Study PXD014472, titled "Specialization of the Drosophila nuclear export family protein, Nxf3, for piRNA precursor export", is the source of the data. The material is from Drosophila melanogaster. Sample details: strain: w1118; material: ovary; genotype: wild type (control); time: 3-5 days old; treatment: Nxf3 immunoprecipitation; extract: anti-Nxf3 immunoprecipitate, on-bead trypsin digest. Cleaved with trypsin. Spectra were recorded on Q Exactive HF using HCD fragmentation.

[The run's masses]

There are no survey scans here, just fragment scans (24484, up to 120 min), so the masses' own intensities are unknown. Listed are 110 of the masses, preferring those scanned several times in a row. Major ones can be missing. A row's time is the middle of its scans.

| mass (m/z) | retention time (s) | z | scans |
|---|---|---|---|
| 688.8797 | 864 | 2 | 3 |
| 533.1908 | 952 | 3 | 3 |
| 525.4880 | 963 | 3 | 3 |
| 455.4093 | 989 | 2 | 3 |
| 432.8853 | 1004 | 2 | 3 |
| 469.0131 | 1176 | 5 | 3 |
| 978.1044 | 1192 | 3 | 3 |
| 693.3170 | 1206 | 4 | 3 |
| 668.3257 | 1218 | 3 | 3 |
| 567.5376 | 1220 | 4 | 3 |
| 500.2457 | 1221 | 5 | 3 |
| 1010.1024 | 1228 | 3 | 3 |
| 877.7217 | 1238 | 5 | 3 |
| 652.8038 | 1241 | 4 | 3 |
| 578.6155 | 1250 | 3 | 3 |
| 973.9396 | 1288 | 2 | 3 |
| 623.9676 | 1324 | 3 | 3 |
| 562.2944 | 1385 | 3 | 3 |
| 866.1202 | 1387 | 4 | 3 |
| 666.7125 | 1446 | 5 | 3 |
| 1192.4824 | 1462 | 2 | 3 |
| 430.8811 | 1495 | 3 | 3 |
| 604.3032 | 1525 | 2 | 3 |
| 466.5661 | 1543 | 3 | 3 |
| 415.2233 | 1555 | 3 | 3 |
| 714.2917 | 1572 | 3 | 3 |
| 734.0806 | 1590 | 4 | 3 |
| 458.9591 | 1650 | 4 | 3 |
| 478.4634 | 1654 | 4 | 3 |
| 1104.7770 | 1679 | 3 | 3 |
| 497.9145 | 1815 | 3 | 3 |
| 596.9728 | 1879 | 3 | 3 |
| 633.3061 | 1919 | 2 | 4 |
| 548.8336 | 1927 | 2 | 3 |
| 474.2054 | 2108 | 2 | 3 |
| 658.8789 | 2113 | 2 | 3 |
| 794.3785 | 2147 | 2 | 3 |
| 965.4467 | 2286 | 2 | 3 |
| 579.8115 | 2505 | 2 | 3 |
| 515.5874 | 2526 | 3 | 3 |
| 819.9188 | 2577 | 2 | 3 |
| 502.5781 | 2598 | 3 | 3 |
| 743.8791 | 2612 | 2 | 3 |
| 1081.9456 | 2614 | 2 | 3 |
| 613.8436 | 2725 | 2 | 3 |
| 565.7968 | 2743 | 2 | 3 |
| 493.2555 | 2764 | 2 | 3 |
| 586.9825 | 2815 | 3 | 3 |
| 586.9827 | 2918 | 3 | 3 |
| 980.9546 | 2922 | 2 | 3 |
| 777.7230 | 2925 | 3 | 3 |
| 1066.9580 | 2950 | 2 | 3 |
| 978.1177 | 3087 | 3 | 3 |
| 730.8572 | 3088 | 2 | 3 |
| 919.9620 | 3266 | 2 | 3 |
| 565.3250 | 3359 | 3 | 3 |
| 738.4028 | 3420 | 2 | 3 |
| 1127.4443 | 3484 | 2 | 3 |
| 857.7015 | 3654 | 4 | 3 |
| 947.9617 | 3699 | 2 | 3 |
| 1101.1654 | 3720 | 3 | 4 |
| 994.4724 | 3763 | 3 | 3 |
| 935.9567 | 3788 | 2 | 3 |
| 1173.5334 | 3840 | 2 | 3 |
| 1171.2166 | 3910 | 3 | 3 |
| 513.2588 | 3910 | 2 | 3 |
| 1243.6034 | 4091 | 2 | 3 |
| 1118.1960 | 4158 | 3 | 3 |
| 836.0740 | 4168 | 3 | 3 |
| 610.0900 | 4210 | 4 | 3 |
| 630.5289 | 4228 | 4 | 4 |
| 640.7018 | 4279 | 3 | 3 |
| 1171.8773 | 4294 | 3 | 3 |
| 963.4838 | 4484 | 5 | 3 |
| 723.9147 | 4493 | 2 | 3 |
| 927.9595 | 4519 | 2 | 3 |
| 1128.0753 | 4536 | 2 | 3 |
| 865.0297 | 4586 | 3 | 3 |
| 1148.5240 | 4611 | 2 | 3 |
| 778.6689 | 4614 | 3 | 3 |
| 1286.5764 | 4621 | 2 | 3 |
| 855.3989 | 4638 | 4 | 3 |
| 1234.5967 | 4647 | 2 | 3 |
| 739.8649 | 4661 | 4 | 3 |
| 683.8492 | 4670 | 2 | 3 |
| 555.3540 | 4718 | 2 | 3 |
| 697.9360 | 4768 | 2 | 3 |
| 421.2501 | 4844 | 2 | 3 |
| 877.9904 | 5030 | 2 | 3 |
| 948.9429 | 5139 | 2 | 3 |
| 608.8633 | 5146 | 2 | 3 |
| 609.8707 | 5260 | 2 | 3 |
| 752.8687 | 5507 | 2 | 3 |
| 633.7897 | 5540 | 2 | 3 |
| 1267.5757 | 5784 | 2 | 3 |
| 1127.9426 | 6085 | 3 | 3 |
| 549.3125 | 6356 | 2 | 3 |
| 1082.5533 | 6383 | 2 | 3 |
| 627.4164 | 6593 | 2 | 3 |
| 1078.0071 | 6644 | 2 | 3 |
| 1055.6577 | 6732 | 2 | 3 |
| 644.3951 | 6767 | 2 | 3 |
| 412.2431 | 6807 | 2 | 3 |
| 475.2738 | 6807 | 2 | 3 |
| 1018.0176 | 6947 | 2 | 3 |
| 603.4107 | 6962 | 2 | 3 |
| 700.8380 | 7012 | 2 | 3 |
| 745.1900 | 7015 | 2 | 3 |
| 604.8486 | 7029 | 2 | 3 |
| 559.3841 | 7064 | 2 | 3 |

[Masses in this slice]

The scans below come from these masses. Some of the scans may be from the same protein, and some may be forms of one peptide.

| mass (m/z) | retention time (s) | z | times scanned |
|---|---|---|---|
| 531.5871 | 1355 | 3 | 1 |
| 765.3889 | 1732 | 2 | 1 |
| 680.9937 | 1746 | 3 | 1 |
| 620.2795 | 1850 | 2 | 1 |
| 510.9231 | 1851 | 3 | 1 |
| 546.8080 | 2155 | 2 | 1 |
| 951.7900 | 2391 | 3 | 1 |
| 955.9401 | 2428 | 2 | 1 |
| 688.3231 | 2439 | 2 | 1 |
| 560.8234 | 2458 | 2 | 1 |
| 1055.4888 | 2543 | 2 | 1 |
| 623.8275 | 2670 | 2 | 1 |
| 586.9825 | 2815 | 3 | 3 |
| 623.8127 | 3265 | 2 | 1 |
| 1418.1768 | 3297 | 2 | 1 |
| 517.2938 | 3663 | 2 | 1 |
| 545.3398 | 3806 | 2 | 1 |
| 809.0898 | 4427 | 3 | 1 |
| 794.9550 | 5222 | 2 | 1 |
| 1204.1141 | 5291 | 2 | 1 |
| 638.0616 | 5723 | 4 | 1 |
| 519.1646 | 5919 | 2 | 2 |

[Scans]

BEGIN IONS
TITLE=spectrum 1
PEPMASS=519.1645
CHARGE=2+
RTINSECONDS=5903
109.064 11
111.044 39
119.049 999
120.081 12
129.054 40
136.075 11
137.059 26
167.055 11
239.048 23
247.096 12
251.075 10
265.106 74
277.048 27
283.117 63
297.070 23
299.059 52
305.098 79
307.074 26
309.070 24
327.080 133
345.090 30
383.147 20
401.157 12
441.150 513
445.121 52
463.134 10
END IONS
Peptide candidates: not identified

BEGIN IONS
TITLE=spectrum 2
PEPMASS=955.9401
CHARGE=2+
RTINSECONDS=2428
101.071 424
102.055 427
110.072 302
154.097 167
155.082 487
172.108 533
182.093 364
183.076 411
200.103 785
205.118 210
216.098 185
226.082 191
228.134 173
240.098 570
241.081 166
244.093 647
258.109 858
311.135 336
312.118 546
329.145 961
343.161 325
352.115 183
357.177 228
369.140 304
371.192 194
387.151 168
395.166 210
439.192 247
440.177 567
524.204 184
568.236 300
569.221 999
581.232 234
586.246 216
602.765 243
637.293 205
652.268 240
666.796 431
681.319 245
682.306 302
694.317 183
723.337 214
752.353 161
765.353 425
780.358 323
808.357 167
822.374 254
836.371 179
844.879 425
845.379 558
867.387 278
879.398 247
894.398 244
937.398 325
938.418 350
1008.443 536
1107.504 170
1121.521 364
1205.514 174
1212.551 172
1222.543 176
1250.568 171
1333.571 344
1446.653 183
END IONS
Peptide candidates:
- QAEQELADAHEQLNEVS [good, 90%]
Protein: Myosin heavy chain, muscle (Mhc, P05661)
Assignments: a1 101.071 | Imm-E 102.055 | Imm-H 110.072 | a2 172.108 | b2-H2O 182.093 | b2-NH3 183.076 | b2 200.103 | y2 205.118 | int. NE-CO 216.098 | int. NE-H2O 226.082 | int. LN 228.134 | int. EQ-H2O 240.098 | int. NE 244.093 | int. EQ 258.109 | b3-H2O 311.135 | b3-NH3 312.118 | b3 329.145 | int. NEV 343.161 | int. LNE 357.177 | int. EQE-H2O 369.140 | int. QEL 371.192 | int. EQE 387.151 | int. HEQ 395.166 | b4-H2O 439.192 | b4-NH3 440.177 | b5-H2O 568.236 | b5-NH3 569.221 | b5 586.246 | b11-H2O++ 602.765 | b12-H2O++ 666.796 | b6-H2O 681.319 | b6-NH3 682.306 | b13-H2O++ 723.337 | b7-H2O 752.353 | b14-H2O++ 780.358 | b15-H2O++ 844.879 | b15-NH3++ 845.379 | b8-H2O 867.387 | b9-H2O 938.418 | b11-NH3 1205.514 | y11 1212.551 | b11 1222.543 | b12-NH3 1333.571 | b13-NH3 1446.653

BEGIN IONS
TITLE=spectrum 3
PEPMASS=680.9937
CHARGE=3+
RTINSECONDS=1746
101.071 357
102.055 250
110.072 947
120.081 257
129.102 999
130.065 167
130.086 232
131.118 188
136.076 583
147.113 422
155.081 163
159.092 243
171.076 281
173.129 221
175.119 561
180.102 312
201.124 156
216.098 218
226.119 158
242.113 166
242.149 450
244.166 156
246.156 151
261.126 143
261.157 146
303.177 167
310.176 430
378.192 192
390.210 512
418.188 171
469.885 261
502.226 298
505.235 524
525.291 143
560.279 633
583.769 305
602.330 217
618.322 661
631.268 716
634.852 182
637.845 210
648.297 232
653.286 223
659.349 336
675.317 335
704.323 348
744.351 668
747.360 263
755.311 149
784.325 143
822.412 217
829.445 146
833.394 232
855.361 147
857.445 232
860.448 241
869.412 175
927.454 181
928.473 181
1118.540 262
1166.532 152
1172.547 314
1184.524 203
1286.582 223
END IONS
Peptide candidates:
- RTEDEIIAEDNHIDTNR [firm, 99%]
Protein: GH07444p (Dmel\CG1309, Q9VZF1)
Assignments: Imm-E 102.055 | Imm-H 110.072 | y1 175.119 | y6++ 378.192 | y3 390.210 | b4 502.226 | y4 505.235 | y10-H2O++ 583.769 | y5 618.322 | b5 631.268 | p-NH3+++ 675.317 | b6 744.351 | a7 829.445 | b7 857.445 | y7 869.412 | b8 928.473 | y10-H2O 1166.532 | b10 1172.547 | y10 1184.524 | b11 1286.582

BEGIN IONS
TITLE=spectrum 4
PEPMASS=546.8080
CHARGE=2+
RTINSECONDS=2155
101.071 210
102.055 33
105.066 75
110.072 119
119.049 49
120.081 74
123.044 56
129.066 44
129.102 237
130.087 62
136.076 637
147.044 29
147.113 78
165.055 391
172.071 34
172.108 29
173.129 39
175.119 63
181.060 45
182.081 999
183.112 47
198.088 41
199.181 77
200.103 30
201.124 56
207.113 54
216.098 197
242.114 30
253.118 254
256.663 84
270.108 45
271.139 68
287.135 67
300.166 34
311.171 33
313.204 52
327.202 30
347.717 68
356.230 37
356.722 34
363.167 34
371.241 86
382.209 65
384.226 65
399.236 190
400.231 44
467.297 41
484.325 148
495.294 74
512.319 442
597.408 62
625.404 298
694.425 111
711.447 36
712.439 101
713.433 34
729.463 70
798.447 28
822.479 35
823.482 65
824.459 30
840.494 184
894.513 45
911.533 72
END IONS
Peptide candidates:
- KGNVILSQAY [firm, 99%]
Protein: Histone H2A.v (His2Av, P08985)
Assignments: Imm-Q 101.071 | Imm-Y 136.076 | int. GN 172.071 | int. QA-CO 172.108 | int. LS-CO 173.129 | y1 182.081 | int. LS-H2O 183.112 | int. SQ-H2O 198.088 | int. QA 200.103 | int. LS 201.124 | int. SQ 216.098 | y2 253.118 | b5++ 256.663 | int. GNV 271.139 | int. SQA 287.135 | b3 300.166 | b6++ 313.204 | int. NVI 327.202 | b7-H2O++ 347.717 | b7++ 356.722 | y3-H2O 363.167 | a4 371.241 | b4-NH3 382.209 | int. GNVI 384.226 | b4 399.236 | a5 484.325 | b5-NH3 495.294 | b5 512.319 | a6 597.408 | b6 625.404 | b7-H2O 694.425 | b7 712.439 | b8-H2O 822.479 | b8 840.494 | b9-NH3 894.513 | b9 911.533

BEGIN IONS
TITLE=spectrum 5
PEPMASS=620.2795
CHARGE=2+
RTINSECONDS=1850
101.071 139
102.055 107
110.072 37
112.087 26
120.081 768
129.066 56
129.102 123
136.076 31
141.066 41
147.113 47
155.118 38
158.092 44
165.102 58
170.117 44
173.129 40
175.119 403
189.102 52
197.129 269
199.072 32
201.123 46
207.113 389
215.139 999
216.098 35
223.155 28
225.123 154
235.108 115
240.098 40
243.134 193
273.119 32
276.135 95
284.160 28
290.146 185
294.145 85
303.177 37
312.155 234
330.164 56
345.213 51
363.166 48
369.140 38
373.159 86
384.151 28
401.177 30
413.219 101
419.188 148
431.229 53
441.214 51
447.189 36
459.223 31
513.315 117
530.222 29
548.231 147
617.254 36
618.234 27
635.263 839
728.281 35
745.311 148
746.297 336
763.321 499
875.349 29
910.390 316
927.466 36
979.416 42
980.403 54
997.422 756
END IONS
Peptide candidates:
- ELSFQSEEDR [firm, 99%]
Protein: Myosin heavy chain, muscle (Mhc, P05661)
Assignments: Imm-Q 101.071 | a1 102.055 | Imm-R-NH3 112.087 | Imm-F 120.081 | y1-NH3 158.092 | int. LS-CO 173.129 | y1 175.119 | int. LS 201.123 | int. SF-CO 207.113 | a2 215.139 | int. QS 216.098 | b2-H2O 225.123 | int. SF 235.108 | b2 243.134 | y2-NH3 273.119 | int. FQ 276.135 | y2 290.146 | b3-H2O 312.155 | b3 330.164 | int. SFQ 363.166 | y6-H2O++ 373.159 | y3-H2O 401.177 | y3 419.188 | y7-NH3++ 447.189 | b4-H2O 459.223 | y4-H2O 530.222 | y4 548.231 | y5-H2O 617.254 | y5-NH3 618.234 | y5 635.263 | y6-H2O 745.311 | y6-NH3 746.297 | y6 763.321 | y7 910.390 | y8-H2O 979.416 | y8-NH3 980.403 | y8 997.422

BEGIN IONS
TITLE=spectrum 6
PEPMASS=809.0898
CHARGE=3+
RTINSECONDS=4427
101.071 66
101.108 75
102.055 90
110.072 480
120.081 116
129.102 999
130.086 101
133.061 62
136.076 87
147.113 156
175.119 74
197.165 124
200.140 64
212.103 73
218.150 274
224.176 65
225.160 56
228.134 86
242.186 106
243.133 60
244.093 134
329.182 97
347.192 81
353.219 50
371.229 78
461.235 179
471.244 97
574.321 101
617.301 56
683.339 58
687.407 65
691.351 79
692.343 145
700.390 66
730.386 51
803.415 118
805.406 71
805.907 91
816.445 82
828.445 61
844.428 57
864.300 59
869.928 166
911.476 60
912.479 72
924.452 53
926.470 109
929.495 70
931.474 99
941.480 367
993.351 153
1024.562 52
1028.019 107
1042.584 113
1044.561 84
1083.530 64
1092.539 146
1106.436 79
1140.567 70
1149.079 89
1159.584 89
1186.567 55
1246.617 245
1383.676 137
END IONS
Peptide candidates:
- KLESELQTLHSDLDELLNEAK [firm, 99%]
Protein: Myosin heavy chain, muscle (Mhc, P05661)
Assignments: Imm-Q 101.071 | a1 101.108 | Imm-E 102.055 | Imm-H 110.072 | y1-H2O 129.102 | y1-NH3 130.086 | y1 147.113 | y2-H2O 200.140 | y2 218.150 | b2-H2O 224.176 | b2-NH3 225.160 | int. LN 228.134 | b2 242.186 | int. LE 243.133 | int. NE 244.093 | y3-H2O 329.182 | y3 347.192 | b3-H2O 353.219 | b3 371.229 | y4 461.235 | int. LDEL 471.244 | y5 574.321 | y12-H2O++ 683.339 | y6 687.407 | b12++ 691.351 | y12++ 692.343 | b6 700.390 | p-NH3+++ 803.415 | b14++ 805.406 | b14++ isotope 805.907 | y7 816.445 | b7 828.445 | b15++ 869.928 | b8-H2O 911.476 | b16++ 926.470 | b8 929.495 | y8 931.474 | b9-H2O 1024.562 | y18++ 1028.019 | b9 1042.584 | y9 1044.561 | y19-H2O++ 1083.530 | y19++ 1092.539 | y20-NH3++ 1140.567 | y20++ 1149.079 | y10 1159.584 | y11 1246.617 | y12 1383.676

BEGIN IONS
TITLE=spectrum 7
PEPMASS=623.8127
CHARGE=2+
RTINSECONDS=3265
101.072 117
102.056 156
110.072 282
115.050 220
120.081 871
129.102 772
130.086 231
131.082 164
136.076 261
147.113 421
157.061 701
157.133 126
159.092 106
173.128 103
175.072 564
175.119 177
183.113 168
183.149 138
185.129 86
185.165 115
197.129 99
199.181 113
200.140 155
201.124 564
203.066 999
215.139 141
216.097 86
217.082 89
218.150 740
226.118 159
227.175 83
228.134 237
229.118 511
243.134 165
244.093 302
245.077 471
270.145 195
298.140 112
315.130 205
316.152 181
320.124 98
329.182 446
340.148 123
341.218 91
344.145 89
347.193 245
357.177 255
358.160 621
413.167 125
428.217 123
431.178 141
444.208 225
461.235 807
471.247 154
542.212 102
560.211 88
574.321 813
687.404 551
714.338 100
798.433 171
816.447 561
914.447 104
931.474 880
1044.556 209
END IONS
Compared with scan 6, the neutral mass is about 1178.64 Da lighter. The peaks in common include scan 6's y2, y3, y4, y5, y6, y7, y8 and y9.
Peptide candidates:
- SDLDELLNEAK [firm, 99%]
Protein: Myosin heavy chain, muscle (Mhc, P05661)
Assignments: Imm-E 102.056 | y1-H2O 129.102 | y1-NH3 130.086 | y1 147.113 | a2 175.072 | int. LL-CO 199.181 | y2-H2O 200.140 | y2-NH3 201.124 | b2 203.066 | int. EL-CO 215.139 | int. NE-CO 216.097 | int. DE-CO 217.082 | y2 218.150 | int. LL 227.175 | int. LN 228.134 | int. DL 229.118 | int. EL 243.134 | int. NE 244.093 | int. DE 245.077 | b3-H2O 298.140 | int. NEA 315.130 | b3 316.152 | y3-H2O 329.182 | int. LDE-H2O 340.148 | int. LLN 341.218 | int. DLD 344.145 | y3 347.193 | int. LNE 357.177 | int. LDE 358.160 | b4-H2O 413.167 | int. LNEA 428.217 | b4 431.178 | y4-NH3 444.208 | y4 461.235 | int. LDEL 471.247 | b5-H2O 542.212 | y5 574.321 | y6 687.404 | y7-H2O 798.433 | y7 816.447 | y8-NH3 914.447 | y8 931.474 | y9 1044.556

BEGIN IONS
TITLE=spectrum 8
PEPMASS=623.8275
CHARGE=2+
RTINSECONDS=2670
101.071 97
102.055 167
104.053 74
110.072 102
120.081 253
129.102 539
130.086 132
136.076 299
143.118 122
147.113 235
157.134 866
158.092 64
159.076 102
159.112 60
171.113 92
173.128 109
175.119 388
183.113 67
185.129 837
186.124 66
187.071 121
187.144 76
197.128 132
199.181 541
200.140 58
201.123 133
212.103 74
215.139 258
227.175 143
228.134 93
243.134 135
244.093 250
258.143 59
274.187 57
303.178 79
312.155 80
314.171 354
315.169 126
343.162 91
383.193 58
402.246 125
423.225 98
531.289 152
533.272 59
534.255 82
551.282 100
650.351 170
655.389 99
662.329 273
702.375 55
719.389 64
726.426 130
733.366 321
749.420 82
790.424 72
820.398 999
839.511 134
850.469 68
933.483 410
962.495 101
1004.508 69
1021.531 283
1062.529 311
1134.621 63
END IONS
Peptide candidates:
- ALEISAMEQVR [firm, 99%]
Protein: Acyl-coenzyme A oxidase (Dmel\CG4586, Q9W3U0)
Assignments: Imm-Q 101.071 | Imm-E 102.055 | Imm-M 104.053 | a2 157.134 | y1-NH3 158.092 | int. SA 159.076 | int. IS-CO 173.128 | y1 175.119 | int. IS-H2O 183.113 | b2 185.129 | int. QV-CO 200.140 | int. IS 201.123 | int. LE-CO 215.139 | int. QV 228.134 | int. LE 243.134 | y2 274.187 | b3 314.171 | y3 402.246 | y4 531.289 | y5 662.329 | y6 733.366 | y7 820.398 | y8 933.483 | y9 1062.529
Looks chimeric with: ILGNTVVQFEK (2+), giving y1 147.113 | b2 227.175 | y3 423.225 | y4 551.282 | y5 650.351 | y6 749.420 | y7 850.469 | y9 1021.531 | y10 1134.621

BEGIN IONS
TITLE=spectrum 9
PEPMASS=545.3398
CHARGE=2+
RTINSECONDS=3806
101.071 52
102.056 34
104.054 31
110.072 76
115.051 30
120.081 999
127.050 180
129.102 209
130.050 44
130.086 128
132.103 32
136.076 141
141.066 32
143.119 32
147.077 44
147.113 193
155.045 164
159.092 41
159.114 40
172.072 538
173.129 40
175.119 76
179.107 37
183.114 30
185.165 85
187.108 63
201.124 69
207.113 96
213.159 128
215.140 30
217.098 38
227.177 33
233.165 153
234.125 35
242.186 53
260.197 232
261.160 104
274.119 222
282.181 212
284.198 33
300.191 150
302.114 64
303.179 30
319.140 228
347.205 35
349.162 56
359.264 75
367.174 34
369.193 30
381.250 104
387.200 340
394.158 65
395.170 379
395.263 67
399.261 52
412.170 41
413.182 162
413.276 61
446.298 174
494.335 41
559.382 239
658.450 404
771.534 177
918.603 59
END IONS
Peptide candidates:
- GNFLVLSVLK [firm, 99%]
Protein: GH07444p (Dmel\CG1309, Q9VZF1)
Assignments: Imm-F 120.081 | y1-H2O 129.102 | y1-NH3 130.086 | y1 147.113 | b2-NH3 155.045 | int. SV-CO 159.114 | b2 172.072 | int. LS-CO 173.129 | int. LS-H2O 183.114 | int. LV-CO 185.165 | int. SV 187.108 | int. LS 201.124 | int. LV 213.159 | int. FL-CO 233.165 | y2-H2O 242.186 | y2 260.197 | int. FL 261.160 | int. VLS-H2O 282.181 | int. VLS 300.191 | b3-NH3 302.114 | b3 319.140 | y3 359.264 | int. VLSV 399.261 | int. LVLS 413.276 | y4 446.298 | y5 559.382 | y6 658.450 | y7 771.534 | y8 918.603

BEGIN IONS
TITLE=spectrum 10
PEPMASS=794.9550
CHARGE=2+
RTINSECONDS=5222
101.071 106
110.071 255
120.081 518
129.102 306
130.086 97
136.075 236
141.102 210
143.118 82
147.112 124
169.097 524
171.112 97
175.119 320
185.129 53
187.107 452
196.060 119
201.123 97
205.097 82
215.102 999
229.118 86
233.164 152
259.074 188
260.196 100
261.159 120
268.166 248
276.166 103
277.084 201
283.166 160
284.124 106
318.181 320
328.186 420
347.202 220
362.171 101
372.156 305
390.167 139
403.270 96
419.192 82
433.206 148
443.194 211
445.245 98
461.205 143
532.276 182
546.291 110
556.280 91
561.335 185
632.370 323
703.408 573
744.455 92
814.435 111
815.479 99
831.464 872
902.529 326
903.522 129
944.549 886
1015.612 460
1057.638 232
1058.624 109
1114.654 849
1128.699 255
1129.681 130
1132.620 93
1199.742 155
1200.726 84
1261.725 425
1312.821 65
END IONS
Peptide candidates:
- DVLFGLLQAATIATR [firm, 99%]
Protein: Acyl-coenzyme A oxidase (Dmel\CG4586, Q9W3U0)
Assignments: Imm-Q 101.071 | Imm-F 120.081 | int. GL-CO 143.118 | int. GL 171.112 | y1 175.119 | int. IA 185.129 | a2 187.107 | int. FG 205.097 | b2 215.102 | int. LF-CO 233.164 | int. LF 261.159 | y2 276.166 | int. LFG 318.181 | b3 328.186 | y3 347.202 | b5 532.276 | y5 561.335 | y6 632.370 | y7 703.408 | y8-NH3 814.435 | y8 831.464 | y9 944.549 | y10 1057.638 | y11 1114.654 | y12 1261.725

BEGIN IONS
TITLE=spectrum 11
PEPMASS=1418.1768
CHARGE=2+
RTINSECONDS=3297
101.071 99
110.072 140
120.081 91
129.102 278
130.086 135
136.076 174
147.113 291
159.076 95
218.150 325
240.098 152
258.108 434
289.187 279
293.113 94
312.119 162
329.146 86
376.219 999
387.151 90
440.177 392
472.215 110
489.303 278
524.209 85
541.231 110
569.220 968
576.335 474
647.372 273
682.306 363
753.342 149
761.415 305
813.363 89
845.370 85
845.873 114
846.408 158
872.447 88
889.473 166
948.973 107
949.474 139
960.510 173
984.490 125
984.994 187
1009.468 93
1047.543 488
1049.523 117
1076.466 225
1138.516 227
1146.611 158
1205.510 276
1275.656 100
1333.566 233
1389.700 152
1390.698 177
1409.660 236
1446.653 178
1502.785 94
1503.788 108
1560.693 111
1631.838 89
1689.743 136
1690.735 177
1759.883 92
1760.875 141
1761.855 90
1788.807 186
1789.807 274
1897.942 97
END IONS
Peptide candidates:
- [-17.0265]-QAEQELADAHEQLNEVSAQNASISAAK [firm, 99%]
Protein: Myosin heavy chain, muscle (Mhc, P05661)
Assignments: Imm-Q 101.071 | Imm-H 110.072 | y1-H2O 129.102 | y1-NH3 130.086 | y1 147.113 | int. SA 159.076 | y2 218.150 | int. EQ-H2O 240.098 | int. EQ 258.108 | y3 289.187 | b3 312.119 | int. AEQ 329.146 | y4 376.219 | int. EQE 387.151 | b4 440.177 | y5 489.303 | b5 569.220 | y6 576.335 | y7 647.372 | b6 682.306 | b7 753.342 | y8 761.415 | b15++ 845.370 | b15++ isotope 845.873 | y9-NH3 872.447 | y9 889.473 | y18++ 948.973 | y18++ isotope 949.474 | y10 960.510 | y19++ 984.490 | y19++ isotope 984.994 | y11 1047.543 | b10 1076.466 | y12 1146.611 | b11 1205.510 | y13 1275.656 | b12 1333.566 | y14 1389.700 | y14 isotope 1390.698 | p-NH3++ 1409.660 | b13 1446.653 | y15 1502.785 | y15 isotope 1503.788 | b14 1560.693 | b15 1689.743 | b15 isotope 1690.735 | y17 1759.883 | y17 isotope 1760.875 | b16 1788.807 | b16 isotope 1789.807

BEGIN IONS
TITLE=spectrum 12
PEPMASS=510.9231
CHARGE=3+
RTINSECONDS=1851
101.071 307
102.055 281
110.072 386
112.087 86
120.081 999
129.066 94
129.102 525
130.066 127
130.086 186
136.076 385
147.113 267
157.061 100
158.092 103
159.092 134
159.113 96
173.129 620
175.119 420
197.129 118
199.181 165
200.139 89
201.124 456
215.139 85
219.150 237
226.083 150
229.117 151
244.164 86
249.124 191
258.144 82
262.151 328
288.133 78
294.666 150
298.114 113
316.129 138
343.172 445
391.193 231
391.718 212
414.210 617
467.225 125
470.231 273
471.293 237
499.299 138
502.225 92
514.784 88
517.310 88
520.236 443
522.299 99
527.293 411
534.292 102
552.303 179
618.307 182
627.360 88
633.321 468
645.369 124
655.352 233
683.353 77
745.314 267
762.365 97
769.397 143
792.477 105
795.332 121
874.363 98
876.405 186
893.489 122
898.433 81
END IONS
Peptide candidates:
- RAN[+0.9840]ALQNELEESR [firm, 98%]
Protein: Myosin heavy chain, muscle (Mhc, P05661)
Assignments: Imm-Q 101.071 | Imm-E 102.055 | Imm-R-NH3 112.087 | y1-NH3 158.092 | y1 175.119 | y2 262.151 | b3 343.172 | y3 391.193 | b4 414.210 | a5 499.299 | y4-H2O 502.225 | y4 520.236 | b5 527.293 | a6 627.360 | y5 633.321 | b6 655.352 | y6 762.365 | b7 769.397 | y7 876.405 | b8 898.433

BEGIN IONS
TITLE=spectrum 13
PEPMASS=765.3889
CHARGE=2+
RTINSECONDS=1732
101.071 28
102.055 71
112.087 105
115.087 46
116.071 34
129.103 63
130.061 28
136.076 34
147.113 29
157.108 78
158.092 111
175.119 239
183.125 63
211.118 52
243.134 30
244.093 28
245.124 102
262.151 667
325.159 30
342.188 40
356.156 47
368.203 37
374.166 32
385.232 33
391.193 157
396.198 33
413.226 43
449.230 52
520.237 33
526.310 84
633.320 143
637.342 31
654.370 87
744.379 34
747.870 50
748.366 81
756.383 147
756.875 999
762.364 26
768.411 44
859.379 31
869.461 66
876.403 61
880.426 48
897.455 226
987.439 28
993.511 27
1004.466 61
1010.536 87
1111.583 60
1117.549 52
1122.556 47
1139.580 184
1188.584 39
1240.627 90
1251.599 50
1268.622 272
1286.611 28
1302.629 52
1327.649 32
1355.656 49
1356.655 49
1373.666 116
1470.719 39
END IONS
Against scan 12, the neutral mass is about 0.98 Da lighter. Shared peaks include that scan's y1, y2, y3, y4, y5, y6 and y7. Moved by the same mass: that scan's b3 to 342.188, b4 to 413.226, b5 to 526.310, b6 to 654.370, b7 to 768.411.
Peptide candidates:
- RANALQNELEESR [firm, 99%]
Protein: Myosin heavy chain, muscle (Mhc, P05661)
Assignments: Imm-Q 101.071 | Imm-E 102.055 | Imm-R-NH3 112.087 | y1-H2O 157.108 | y1-NH3 158.092 | y1 175.119 | b2-NH3 211.118 | int. EL 243.134 | int. NE 244.093 | y2-NH3 245.124 | y2 262.151 | b3-NH3 325.159 | b3 342.188 | y3-NH3 374.166 | a4 385.232 | y3 391.193 | b4-NH3 396.198 | b4 413.226 | b8++ 449.230 | y4 520.237 | b5 526.310 | y5 633.320 | b6-NH3 637.342 | b6 654.370 | p-H2O++ 756.383 | p-NH3++ 756.875 | y6 762.364 | b7 768.411 | y7-NH3 859.379 | a8 869.461 | y7 876.403 | b8-NH3 880.426 | b8 897.455 | y8-NH3 987.439 | b9-NH3 993.511 | y8 1004.466 | b9 1010.536 | a10 1111.583 | y9 1117.549 | b10-NH3 1122.556 | b10 1139.580 | y10 1188.584 | a11 1240.627 | b11-NH3 1251.599 | b11 1268.622 | y11 1302.629 | b12 1355.656 | b12 isotope 1356.655 | y12 1373.666

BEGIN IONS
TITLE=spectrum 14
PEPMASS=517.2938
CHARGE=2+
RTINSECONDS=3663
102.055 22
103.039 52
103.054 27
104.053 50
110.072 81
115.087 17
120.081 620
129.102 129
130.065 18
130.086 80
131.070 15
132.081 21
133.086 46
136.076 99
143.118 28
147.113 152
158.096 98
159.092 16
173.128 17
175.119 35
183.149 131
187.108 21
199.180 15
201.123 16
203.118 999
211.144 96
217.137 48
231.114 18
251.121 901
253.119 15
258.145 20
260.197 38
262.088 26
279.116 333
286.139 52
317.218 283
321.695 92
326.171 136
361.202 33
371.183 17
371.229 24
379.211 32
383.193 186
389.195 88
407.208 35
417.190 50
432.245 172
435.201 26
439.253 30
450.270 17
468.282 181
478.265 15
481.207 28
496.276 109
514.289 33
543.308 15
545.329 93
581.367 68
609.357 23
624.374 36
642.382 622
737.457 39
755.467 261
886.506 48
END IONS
Peptide candidates:
- FMLPLDGLK [firm, 99%]
Protein: Dynamin (shi, P27619)
Assignments: Imm-M 104.053 | Imm-F 120.081 | y1-H2O 129.102 | y1-NH3 130.086 | y1 147.113 | int. LP-CO 183.149 | int. LP 211.144 | a2 251.121 | y2 260.197 | b2 279.116 | int. LDG 286.139 | y3 317.218 | y6++ 321.695 | int. PLD 326.171 | int. PLDG 383.193 | y4 432.245 | int. LPLD 439.253 | int. PLDGL 496.276 | y5 545.329 | y6-H2O 624.374 | y6 642.382 | y7-H2O 737.457 | y7 755.467 | y8 886.506

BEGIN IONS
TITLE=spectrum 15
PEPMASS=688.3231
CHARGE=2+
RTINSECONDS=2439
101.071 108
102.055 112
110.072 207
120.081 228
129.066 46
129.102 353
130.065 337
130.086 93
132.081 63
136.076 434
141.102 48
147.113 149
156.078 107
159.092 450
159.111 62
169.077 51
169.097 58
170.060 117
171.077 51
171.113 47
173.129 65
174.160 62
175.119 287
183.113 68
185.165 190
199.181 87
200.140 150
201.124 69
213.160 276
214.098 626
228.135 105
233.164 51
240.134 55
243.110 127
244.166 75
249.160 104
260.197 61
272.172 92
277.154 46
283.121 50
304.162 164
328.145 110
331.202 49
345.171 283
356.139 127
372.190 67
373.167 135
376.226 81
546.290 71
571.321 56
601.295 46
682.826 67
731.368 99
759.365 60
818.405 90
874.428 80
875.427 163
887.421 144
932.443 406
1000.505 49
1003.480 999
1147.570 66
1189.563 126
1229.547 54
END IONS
Peptide candidates:
- WWAGGSGQLEER [firm, 99%]
Protein: Acyl-coenzyme A oxidase (Dmel\CG4586, Q9W3U0)
Assignments: Imm-Q 101.071 | Imm-E 102.055 | Imm-W 159.092 | y1 175.119 | y2 304.162 | a2 345.171 | b2 373.167 | y4 546.290 | y6 731.368 | y7 818.405 | y8 875.427 | y9 932.443 | y10 1003.480 | y11 1189.563

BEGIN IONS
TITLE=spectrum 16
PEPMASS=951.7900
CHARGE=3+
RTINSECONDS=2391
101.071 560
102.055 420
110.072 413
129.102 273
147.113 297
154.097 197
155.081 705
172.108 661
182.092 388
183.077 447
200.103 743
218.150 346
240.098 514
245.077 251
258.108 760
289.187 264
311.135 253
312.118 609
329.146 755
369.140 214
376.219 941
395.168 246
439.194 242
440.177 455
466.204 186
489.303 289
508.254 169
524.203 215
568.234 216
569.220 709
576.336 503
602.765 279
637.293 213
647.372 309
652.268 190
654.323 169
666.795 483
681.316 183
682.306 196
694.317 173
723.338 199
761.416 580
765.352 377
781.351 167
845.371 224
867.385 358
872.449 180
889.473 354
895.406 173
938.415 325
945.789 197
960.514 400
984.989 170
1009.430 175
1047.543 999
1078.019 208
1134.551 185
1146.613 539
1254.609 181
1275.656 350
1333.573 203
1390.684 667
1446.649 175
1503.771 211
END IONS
Relative to scan 11, this peptide measures about 18.01 Da heavier. Recurring here: scan 11's y6, y7, y8, y9, y10, y11, y12 and y13.
Peptide candidates:
- QAEQELADAHEQLN[+0.9840]EVSAQNASISAAK [firm, 98%]
Protein: Myosin heavy chain, muscle (Mhc, P05661)
Assignments: a1 101.071 | Imm-E 102.055 | Imm-H 110.072 | y1-H2O 129.102 | y1 147.113 | a2 172.108 | b2-H2O 182.092 | b2-NH3 183.077 | b2 200.103 | y2 218.150 | int. EQ-H2O 240.098 | int. N[+0.9840]E 245.077 | int. EQ 258.108 | y3 289.187 | b3-H2O 311.135 | b3-NH3 312.118 | b3 329.146 | y4 376.219 | int. HEQ 395.168 | b4-H2O 439.194 | b4-NH3 440.177 | int. AHEQ 466.204 | y5 489.303 | int. HEQL 508.254 | b5-H2O 568.234 | b5-NH3 569.220 | y6 576.336 | b11-H2O++ 602.765 | y7 647.372 | b12-H2O++ 666.795 | b6-H2O 681.316 | b6-NH3 682.306 | b13-H2O++ 723.338 | y8 761.416 | b15-H2O++ 845.371 | b8-H2O 867.385 | y9-NH3 872.449 | y9 889.473 | b16-NH3++ 895.406 | b9-H2O 938.415 | p-H2O+++ 945.789 | y10 960.514 | y19++ 984.989 | y11 1047.543 | y21++ 1078.019 | y22++ 1134.551 | y12 1146.613 | y13 1275.656 | b12-NH3 1333.573 | y14 1390.684 | b13-NH3 1446.649 | y15 1503.771

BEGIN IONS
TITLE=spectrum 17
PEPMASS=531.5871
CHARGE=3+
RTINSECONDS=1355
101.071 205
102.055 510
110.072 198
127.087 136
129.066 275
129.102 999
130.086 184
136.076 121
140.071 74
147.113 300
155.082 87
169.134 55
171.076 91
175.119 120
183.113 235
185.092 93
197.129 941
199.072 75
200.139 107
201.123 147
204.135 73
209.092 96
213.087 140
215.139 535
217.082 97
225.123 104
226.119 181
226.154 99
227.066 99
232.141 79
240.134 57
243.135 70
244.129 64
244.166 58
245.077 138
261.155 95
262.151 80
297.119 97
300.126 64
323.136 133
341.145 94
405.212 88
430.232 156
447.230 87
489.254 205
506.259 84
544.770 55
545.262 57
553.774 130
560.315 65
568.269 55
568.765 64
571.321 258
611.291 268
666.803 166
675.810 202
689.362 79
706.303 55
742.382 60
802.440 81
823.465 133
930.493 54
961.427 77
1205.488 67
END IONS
Peptide candidates:
- EIEDETDRVTGSNK [firm, 99%]
Protein: Dynamin (shi, P27619)
Assignments: a1 102.055 | y1-H2O 129.102 | y1-NH3 130.086 | y1 147.113 | a2 215.139 | b2-H2O 225.123 | b2 243.135 | y2-NH3 244.129 | y2 261.155 | y4 405.212 | y9++ 489.254 | y5 506.259 | y10-H2O++ 544.770 | y10-NH3++ 545.262 | y10++ 553.774 | y11++ 611.291 | b12++ 666.803 | y12++ 675.810
Looks chimeric with: QVAQTHQIEISGQR (3+), giving y1 175.119 | y4 447.230 | y5 560.315 | y6 689.362 | y7 802.440

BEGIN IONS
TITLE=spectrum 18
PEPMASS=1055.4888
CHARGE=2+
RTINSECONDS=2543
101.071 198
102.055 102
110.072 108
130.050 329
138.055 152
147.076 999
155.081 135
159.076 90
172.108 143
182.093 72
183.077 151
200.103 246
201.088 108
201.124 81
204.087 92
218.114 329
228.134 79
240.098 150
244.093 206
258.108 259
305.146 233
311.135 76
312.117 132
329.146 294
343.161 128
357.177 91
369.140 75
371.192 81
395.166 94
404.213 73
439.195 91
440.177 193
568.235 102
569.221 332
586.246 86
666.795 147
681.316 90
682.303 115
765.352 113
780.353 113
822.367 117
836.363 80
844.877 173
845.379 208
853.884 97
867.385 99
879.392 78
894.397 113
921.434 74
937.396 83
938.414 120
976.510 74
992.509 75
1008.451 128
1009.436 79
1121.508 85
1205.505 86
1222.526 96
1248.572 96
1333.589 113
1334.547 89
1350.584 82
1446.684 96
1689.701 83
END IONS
Relative to scan 2, the neutral mass is about 199.10 Da heavier. Recurring here: that scan's b2, b3, b5 and b11. Shifted by that mass: scan 2's y2 to 404.213 (y4 here).
Peptide candidates:
- QAEQELADAHEQLNEVSAQ [firm, 99%]
Protein: Myosin heavy chain, muscle (Mhc, P05661)
Assignments: a1 101.071 | Imm-E 102.055 | Imm-H 110.072 | y1-NH3 130.050 | y1 147.076 | int. SA 159.076 | a2 172.108 | b2-H2O 182.093 | b2-NH3 183.077 | b2 200.103 | y2-NH3 201.088 | y2 218.114 | int. LN 228.134 | int. EQ-H2O 240.098 | int. NE 244.093 | int. EQ 258.108 | y3 305.146 | b3-H2O 311.135 | b3-NH3 312.117 | b3 329.146 | int. NEV 343.161 | int. LNE 357.177 | int. QEL 371.192 | int. HEQ 395.166 | y4 404.213 | b4-H2O 439.195 | b4-NH3 440.177 | b5-H2O 568.235 | b5-NH3 569.221 | b5 586.246 | b12-H2O++ 666.795 | b6-H2O 681.316 | b6-NH3 682.303 | b14-H2O++ 780.353 | b15-H2O++ 844.877 | b15-NH3++ 845.379 | b15++ 853.884 | b8-H2O 867.385 | b9-H2O 938.414 | b11-NH3 1205.505 | b11 1222.526 | b12 1350.584

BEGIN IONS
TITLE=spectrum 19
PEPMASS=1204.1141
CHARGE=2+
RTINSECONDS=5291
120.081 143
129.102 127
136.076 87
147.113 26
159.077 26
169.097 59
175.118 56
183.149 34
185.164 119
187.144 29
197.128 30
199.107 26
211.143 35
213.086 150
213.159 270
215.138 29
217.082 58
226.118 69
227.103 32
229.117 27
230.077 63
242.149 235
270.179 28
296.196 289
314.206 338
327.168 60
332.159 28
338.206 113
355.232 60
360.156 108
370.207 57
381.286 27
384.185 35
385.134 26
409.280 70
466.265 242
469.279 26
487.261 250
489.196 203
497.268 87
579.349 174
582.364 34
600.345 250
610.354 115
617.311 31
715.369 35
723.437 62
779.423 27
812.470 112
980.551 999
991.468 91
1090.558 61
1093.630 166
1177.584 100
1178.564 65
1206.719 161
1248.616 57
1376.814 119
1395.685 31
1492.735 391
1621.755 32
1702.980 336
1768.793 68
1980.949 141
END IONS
Peptide candidates:
- LVTLPDFEPFASVFEDIPSAGR [firm, 99%]
Protein: RE40293p (CG7668, Q8SYR0)
Assignments: Imm-F 120.081 | y1 175.118 | a2 185.164 | b2 213.159 | b3-H2O 296.196 | b3 314.206 | int. PDF 360.156 | b4-H2O 409.280 | y5 487.261 | int. PDFE 489.196 | y6 600.345 | y7 715.369 | y9 991.468 | y10 1090.558 | y11 1177.584 | y12 1248.616 | y13 1395.685 | y14 1492.735 | y18 1980.949

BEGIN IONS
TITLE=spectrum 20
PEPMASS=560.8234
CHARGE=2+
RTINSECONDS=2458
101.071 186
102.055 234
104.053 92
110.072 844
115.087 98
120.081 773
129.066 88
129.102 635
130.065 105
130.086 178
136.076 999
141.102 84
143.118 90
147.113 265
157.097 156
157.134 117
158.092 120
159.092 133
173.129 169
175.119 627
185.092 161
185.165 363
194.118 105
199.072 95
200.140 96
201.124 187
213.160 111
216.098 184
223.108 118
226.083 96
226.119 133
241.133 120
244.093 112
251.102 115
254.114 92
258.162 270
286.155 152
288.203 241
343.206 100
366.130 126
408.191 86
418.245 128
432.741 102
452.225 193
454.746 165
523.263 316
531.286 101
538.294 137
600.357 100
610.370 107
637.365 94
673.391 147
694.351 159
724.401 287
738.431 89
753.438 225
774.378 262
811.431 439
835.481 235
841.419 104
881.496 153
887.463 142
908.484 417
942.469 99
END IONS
Peptide candidates:
- VLPSSVSYLR [firm, 99%]
Protein: Acyl-coenzyme A oxidase (Dmel\CG4586, Q9W3U0)
Assignments: Imm-Y 136.076 | y1-NH3 158.092 | y1 175.119 | a2 185.165 | b2 213.160 | y2 288.203 | y8++ 454.746 | y4 538.294 | y5 637.365 | y6 724.401 | y7 811.431 | y8 908.484

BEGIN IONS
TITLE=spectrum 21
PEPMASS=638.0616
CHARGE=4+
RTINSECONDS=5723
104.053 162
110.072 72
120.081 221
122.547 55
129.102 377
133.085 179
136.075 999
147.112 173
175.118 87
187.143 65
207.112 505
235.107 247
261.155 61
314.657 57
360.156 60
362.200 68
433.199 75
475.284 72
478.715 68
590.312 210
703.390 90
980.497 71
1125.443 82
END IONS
Peptide candidates: no peptide assigned

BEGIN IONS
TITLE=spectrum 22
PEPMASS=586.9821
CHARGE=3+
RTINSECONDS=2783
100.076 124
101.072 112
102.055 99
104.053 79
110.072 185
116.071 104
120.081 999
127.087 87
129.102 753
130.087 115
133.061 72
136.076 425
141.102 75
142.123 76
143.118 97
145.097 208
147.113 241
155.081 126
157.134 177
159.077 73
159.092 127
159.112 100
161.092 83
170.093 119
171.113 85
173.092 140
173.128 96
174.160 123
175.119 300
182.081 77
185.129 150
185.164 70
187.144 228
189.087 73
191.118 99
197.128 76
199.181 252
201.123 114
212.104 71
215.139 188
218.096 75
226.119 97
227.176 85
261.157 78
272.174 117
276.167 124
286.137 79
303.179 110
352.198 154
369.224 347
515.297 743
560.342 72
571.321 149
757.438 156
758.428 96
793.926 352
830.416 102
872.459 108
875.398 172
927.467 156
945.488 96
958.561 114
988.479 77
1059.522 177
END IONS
Peptide candidates:
- ATSVRPQFDGLAFPPR [firm, 99%]
Protein: Myosin heavy chain, muscle (Mhc, P05661)
Assignments: Imm-Q 101.072 | Imm-F 120.081 | a2 145.097 | b2-H2O 155.081 | b2 173.092 | y1 175.119 | y2 272.174 | int. DGL 286.137 | y3-NH3 352.198 | y3 369.224 | b5 515.297 | y7 757.438 | y14++ 793.926 | y8 872.459 | b10 1059.522

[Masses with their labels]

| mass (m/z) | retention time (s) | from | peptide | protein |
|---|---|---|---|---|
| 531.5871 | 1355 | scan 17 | EIEDETDRVTGSNK | shi |
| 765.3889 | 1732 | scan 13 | RANALQNELEESR | Mhc |
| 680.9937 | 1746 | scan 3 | RTEDEIIAEDNHIDTNR | GH07444p (Q9VZF1) |
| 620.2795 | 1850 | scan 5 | ELSFQSEEDR | Mhc |
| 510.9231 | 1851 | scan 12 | RAN[+0.9840]ALQNELEESR | Mhc |
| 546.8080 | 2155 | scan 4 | KGNVILSQAY | His2Av |
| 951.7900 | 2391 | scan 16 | QAEQELADAHEQLN[+0.9840]EVSAQNASISAAK | Mhc |
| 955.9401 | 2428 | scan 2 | QAEQELADAHEQLNEVS | Mhc |
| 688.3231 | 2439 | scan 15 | WWAGGSGQLEER | Acyl-coenzyme A oxidase (Q9W3U0) |
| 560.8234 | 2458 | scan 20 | VLPSSVSYLR | Acyl-coenzyme A oxidase (Q9W3U0) |
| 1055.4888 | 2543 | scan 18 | QAEQELADAHEQLNEVSAQ | Mhc |
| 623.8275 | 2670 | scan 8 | ALEISAMEQVR | Acyl-coenzyme A oxidase (Q9W3U0) |
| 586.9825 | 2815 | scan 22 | ATSVRPQFDGLAFPPR | Mhc |
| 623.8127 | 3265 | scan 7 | SDLDELLNEAK | Mhc |
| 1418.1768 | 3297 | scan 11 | [-17.0265]-QAEQELADAHEQLNEVSAQNASISAAK | Mhc |
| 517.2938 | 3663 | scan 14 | FMLPLDGLK | shi |
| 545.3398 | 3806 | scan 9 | GNFLVLSVLK | GH07444p (Q9VZF1) |
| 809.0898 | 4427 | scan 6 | KLESELQTLHSDLDELLNEAK | Mhc |
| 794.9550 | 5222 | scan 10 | DVLFGLLQAATIATR | Acyl-coenzyme A oxidase (Q9W3U0) |
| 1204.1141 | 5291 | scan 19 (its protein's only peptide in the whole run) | LVTLPDFEPFASVFEDIPSAGR | RE40293p (Q8SYR0) (rests on one peptide) |
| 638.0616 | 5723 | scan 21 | unknown | - |
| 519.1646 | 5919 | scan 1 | unknown | - |

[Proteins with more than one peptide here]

- Scans 2, 5, 6, 7, 11, 12, 13, 16, 18 and 22: 8 peptides of Myosin heavy chain, muscle (Mhc, P05661). These scans cover residues 1676-1688, 1700-1726, 1728-1748, 1848-1857 and 1938-1953 of its 1962 residues.
- Scans 3 and 9: 2 peptides of GH07444p (Dmel\CG1309, Q9VZF1). These scans cover residues 391-417 of its 524 residues.
- Scans 8, 10, 15 and 20: 4 peptides of Acyl-coenzyme A oxidase (Dmel\CG4586, Q9W3U0). These scans cover residues 24-35, 306-320, 468-477 and 495-505 of its 677 residues.
- Scans 14 and 17: 2 peptides of Dynamin (shi, P27619). These scans cover residues 95-108 and 557-565 of its 877 residues.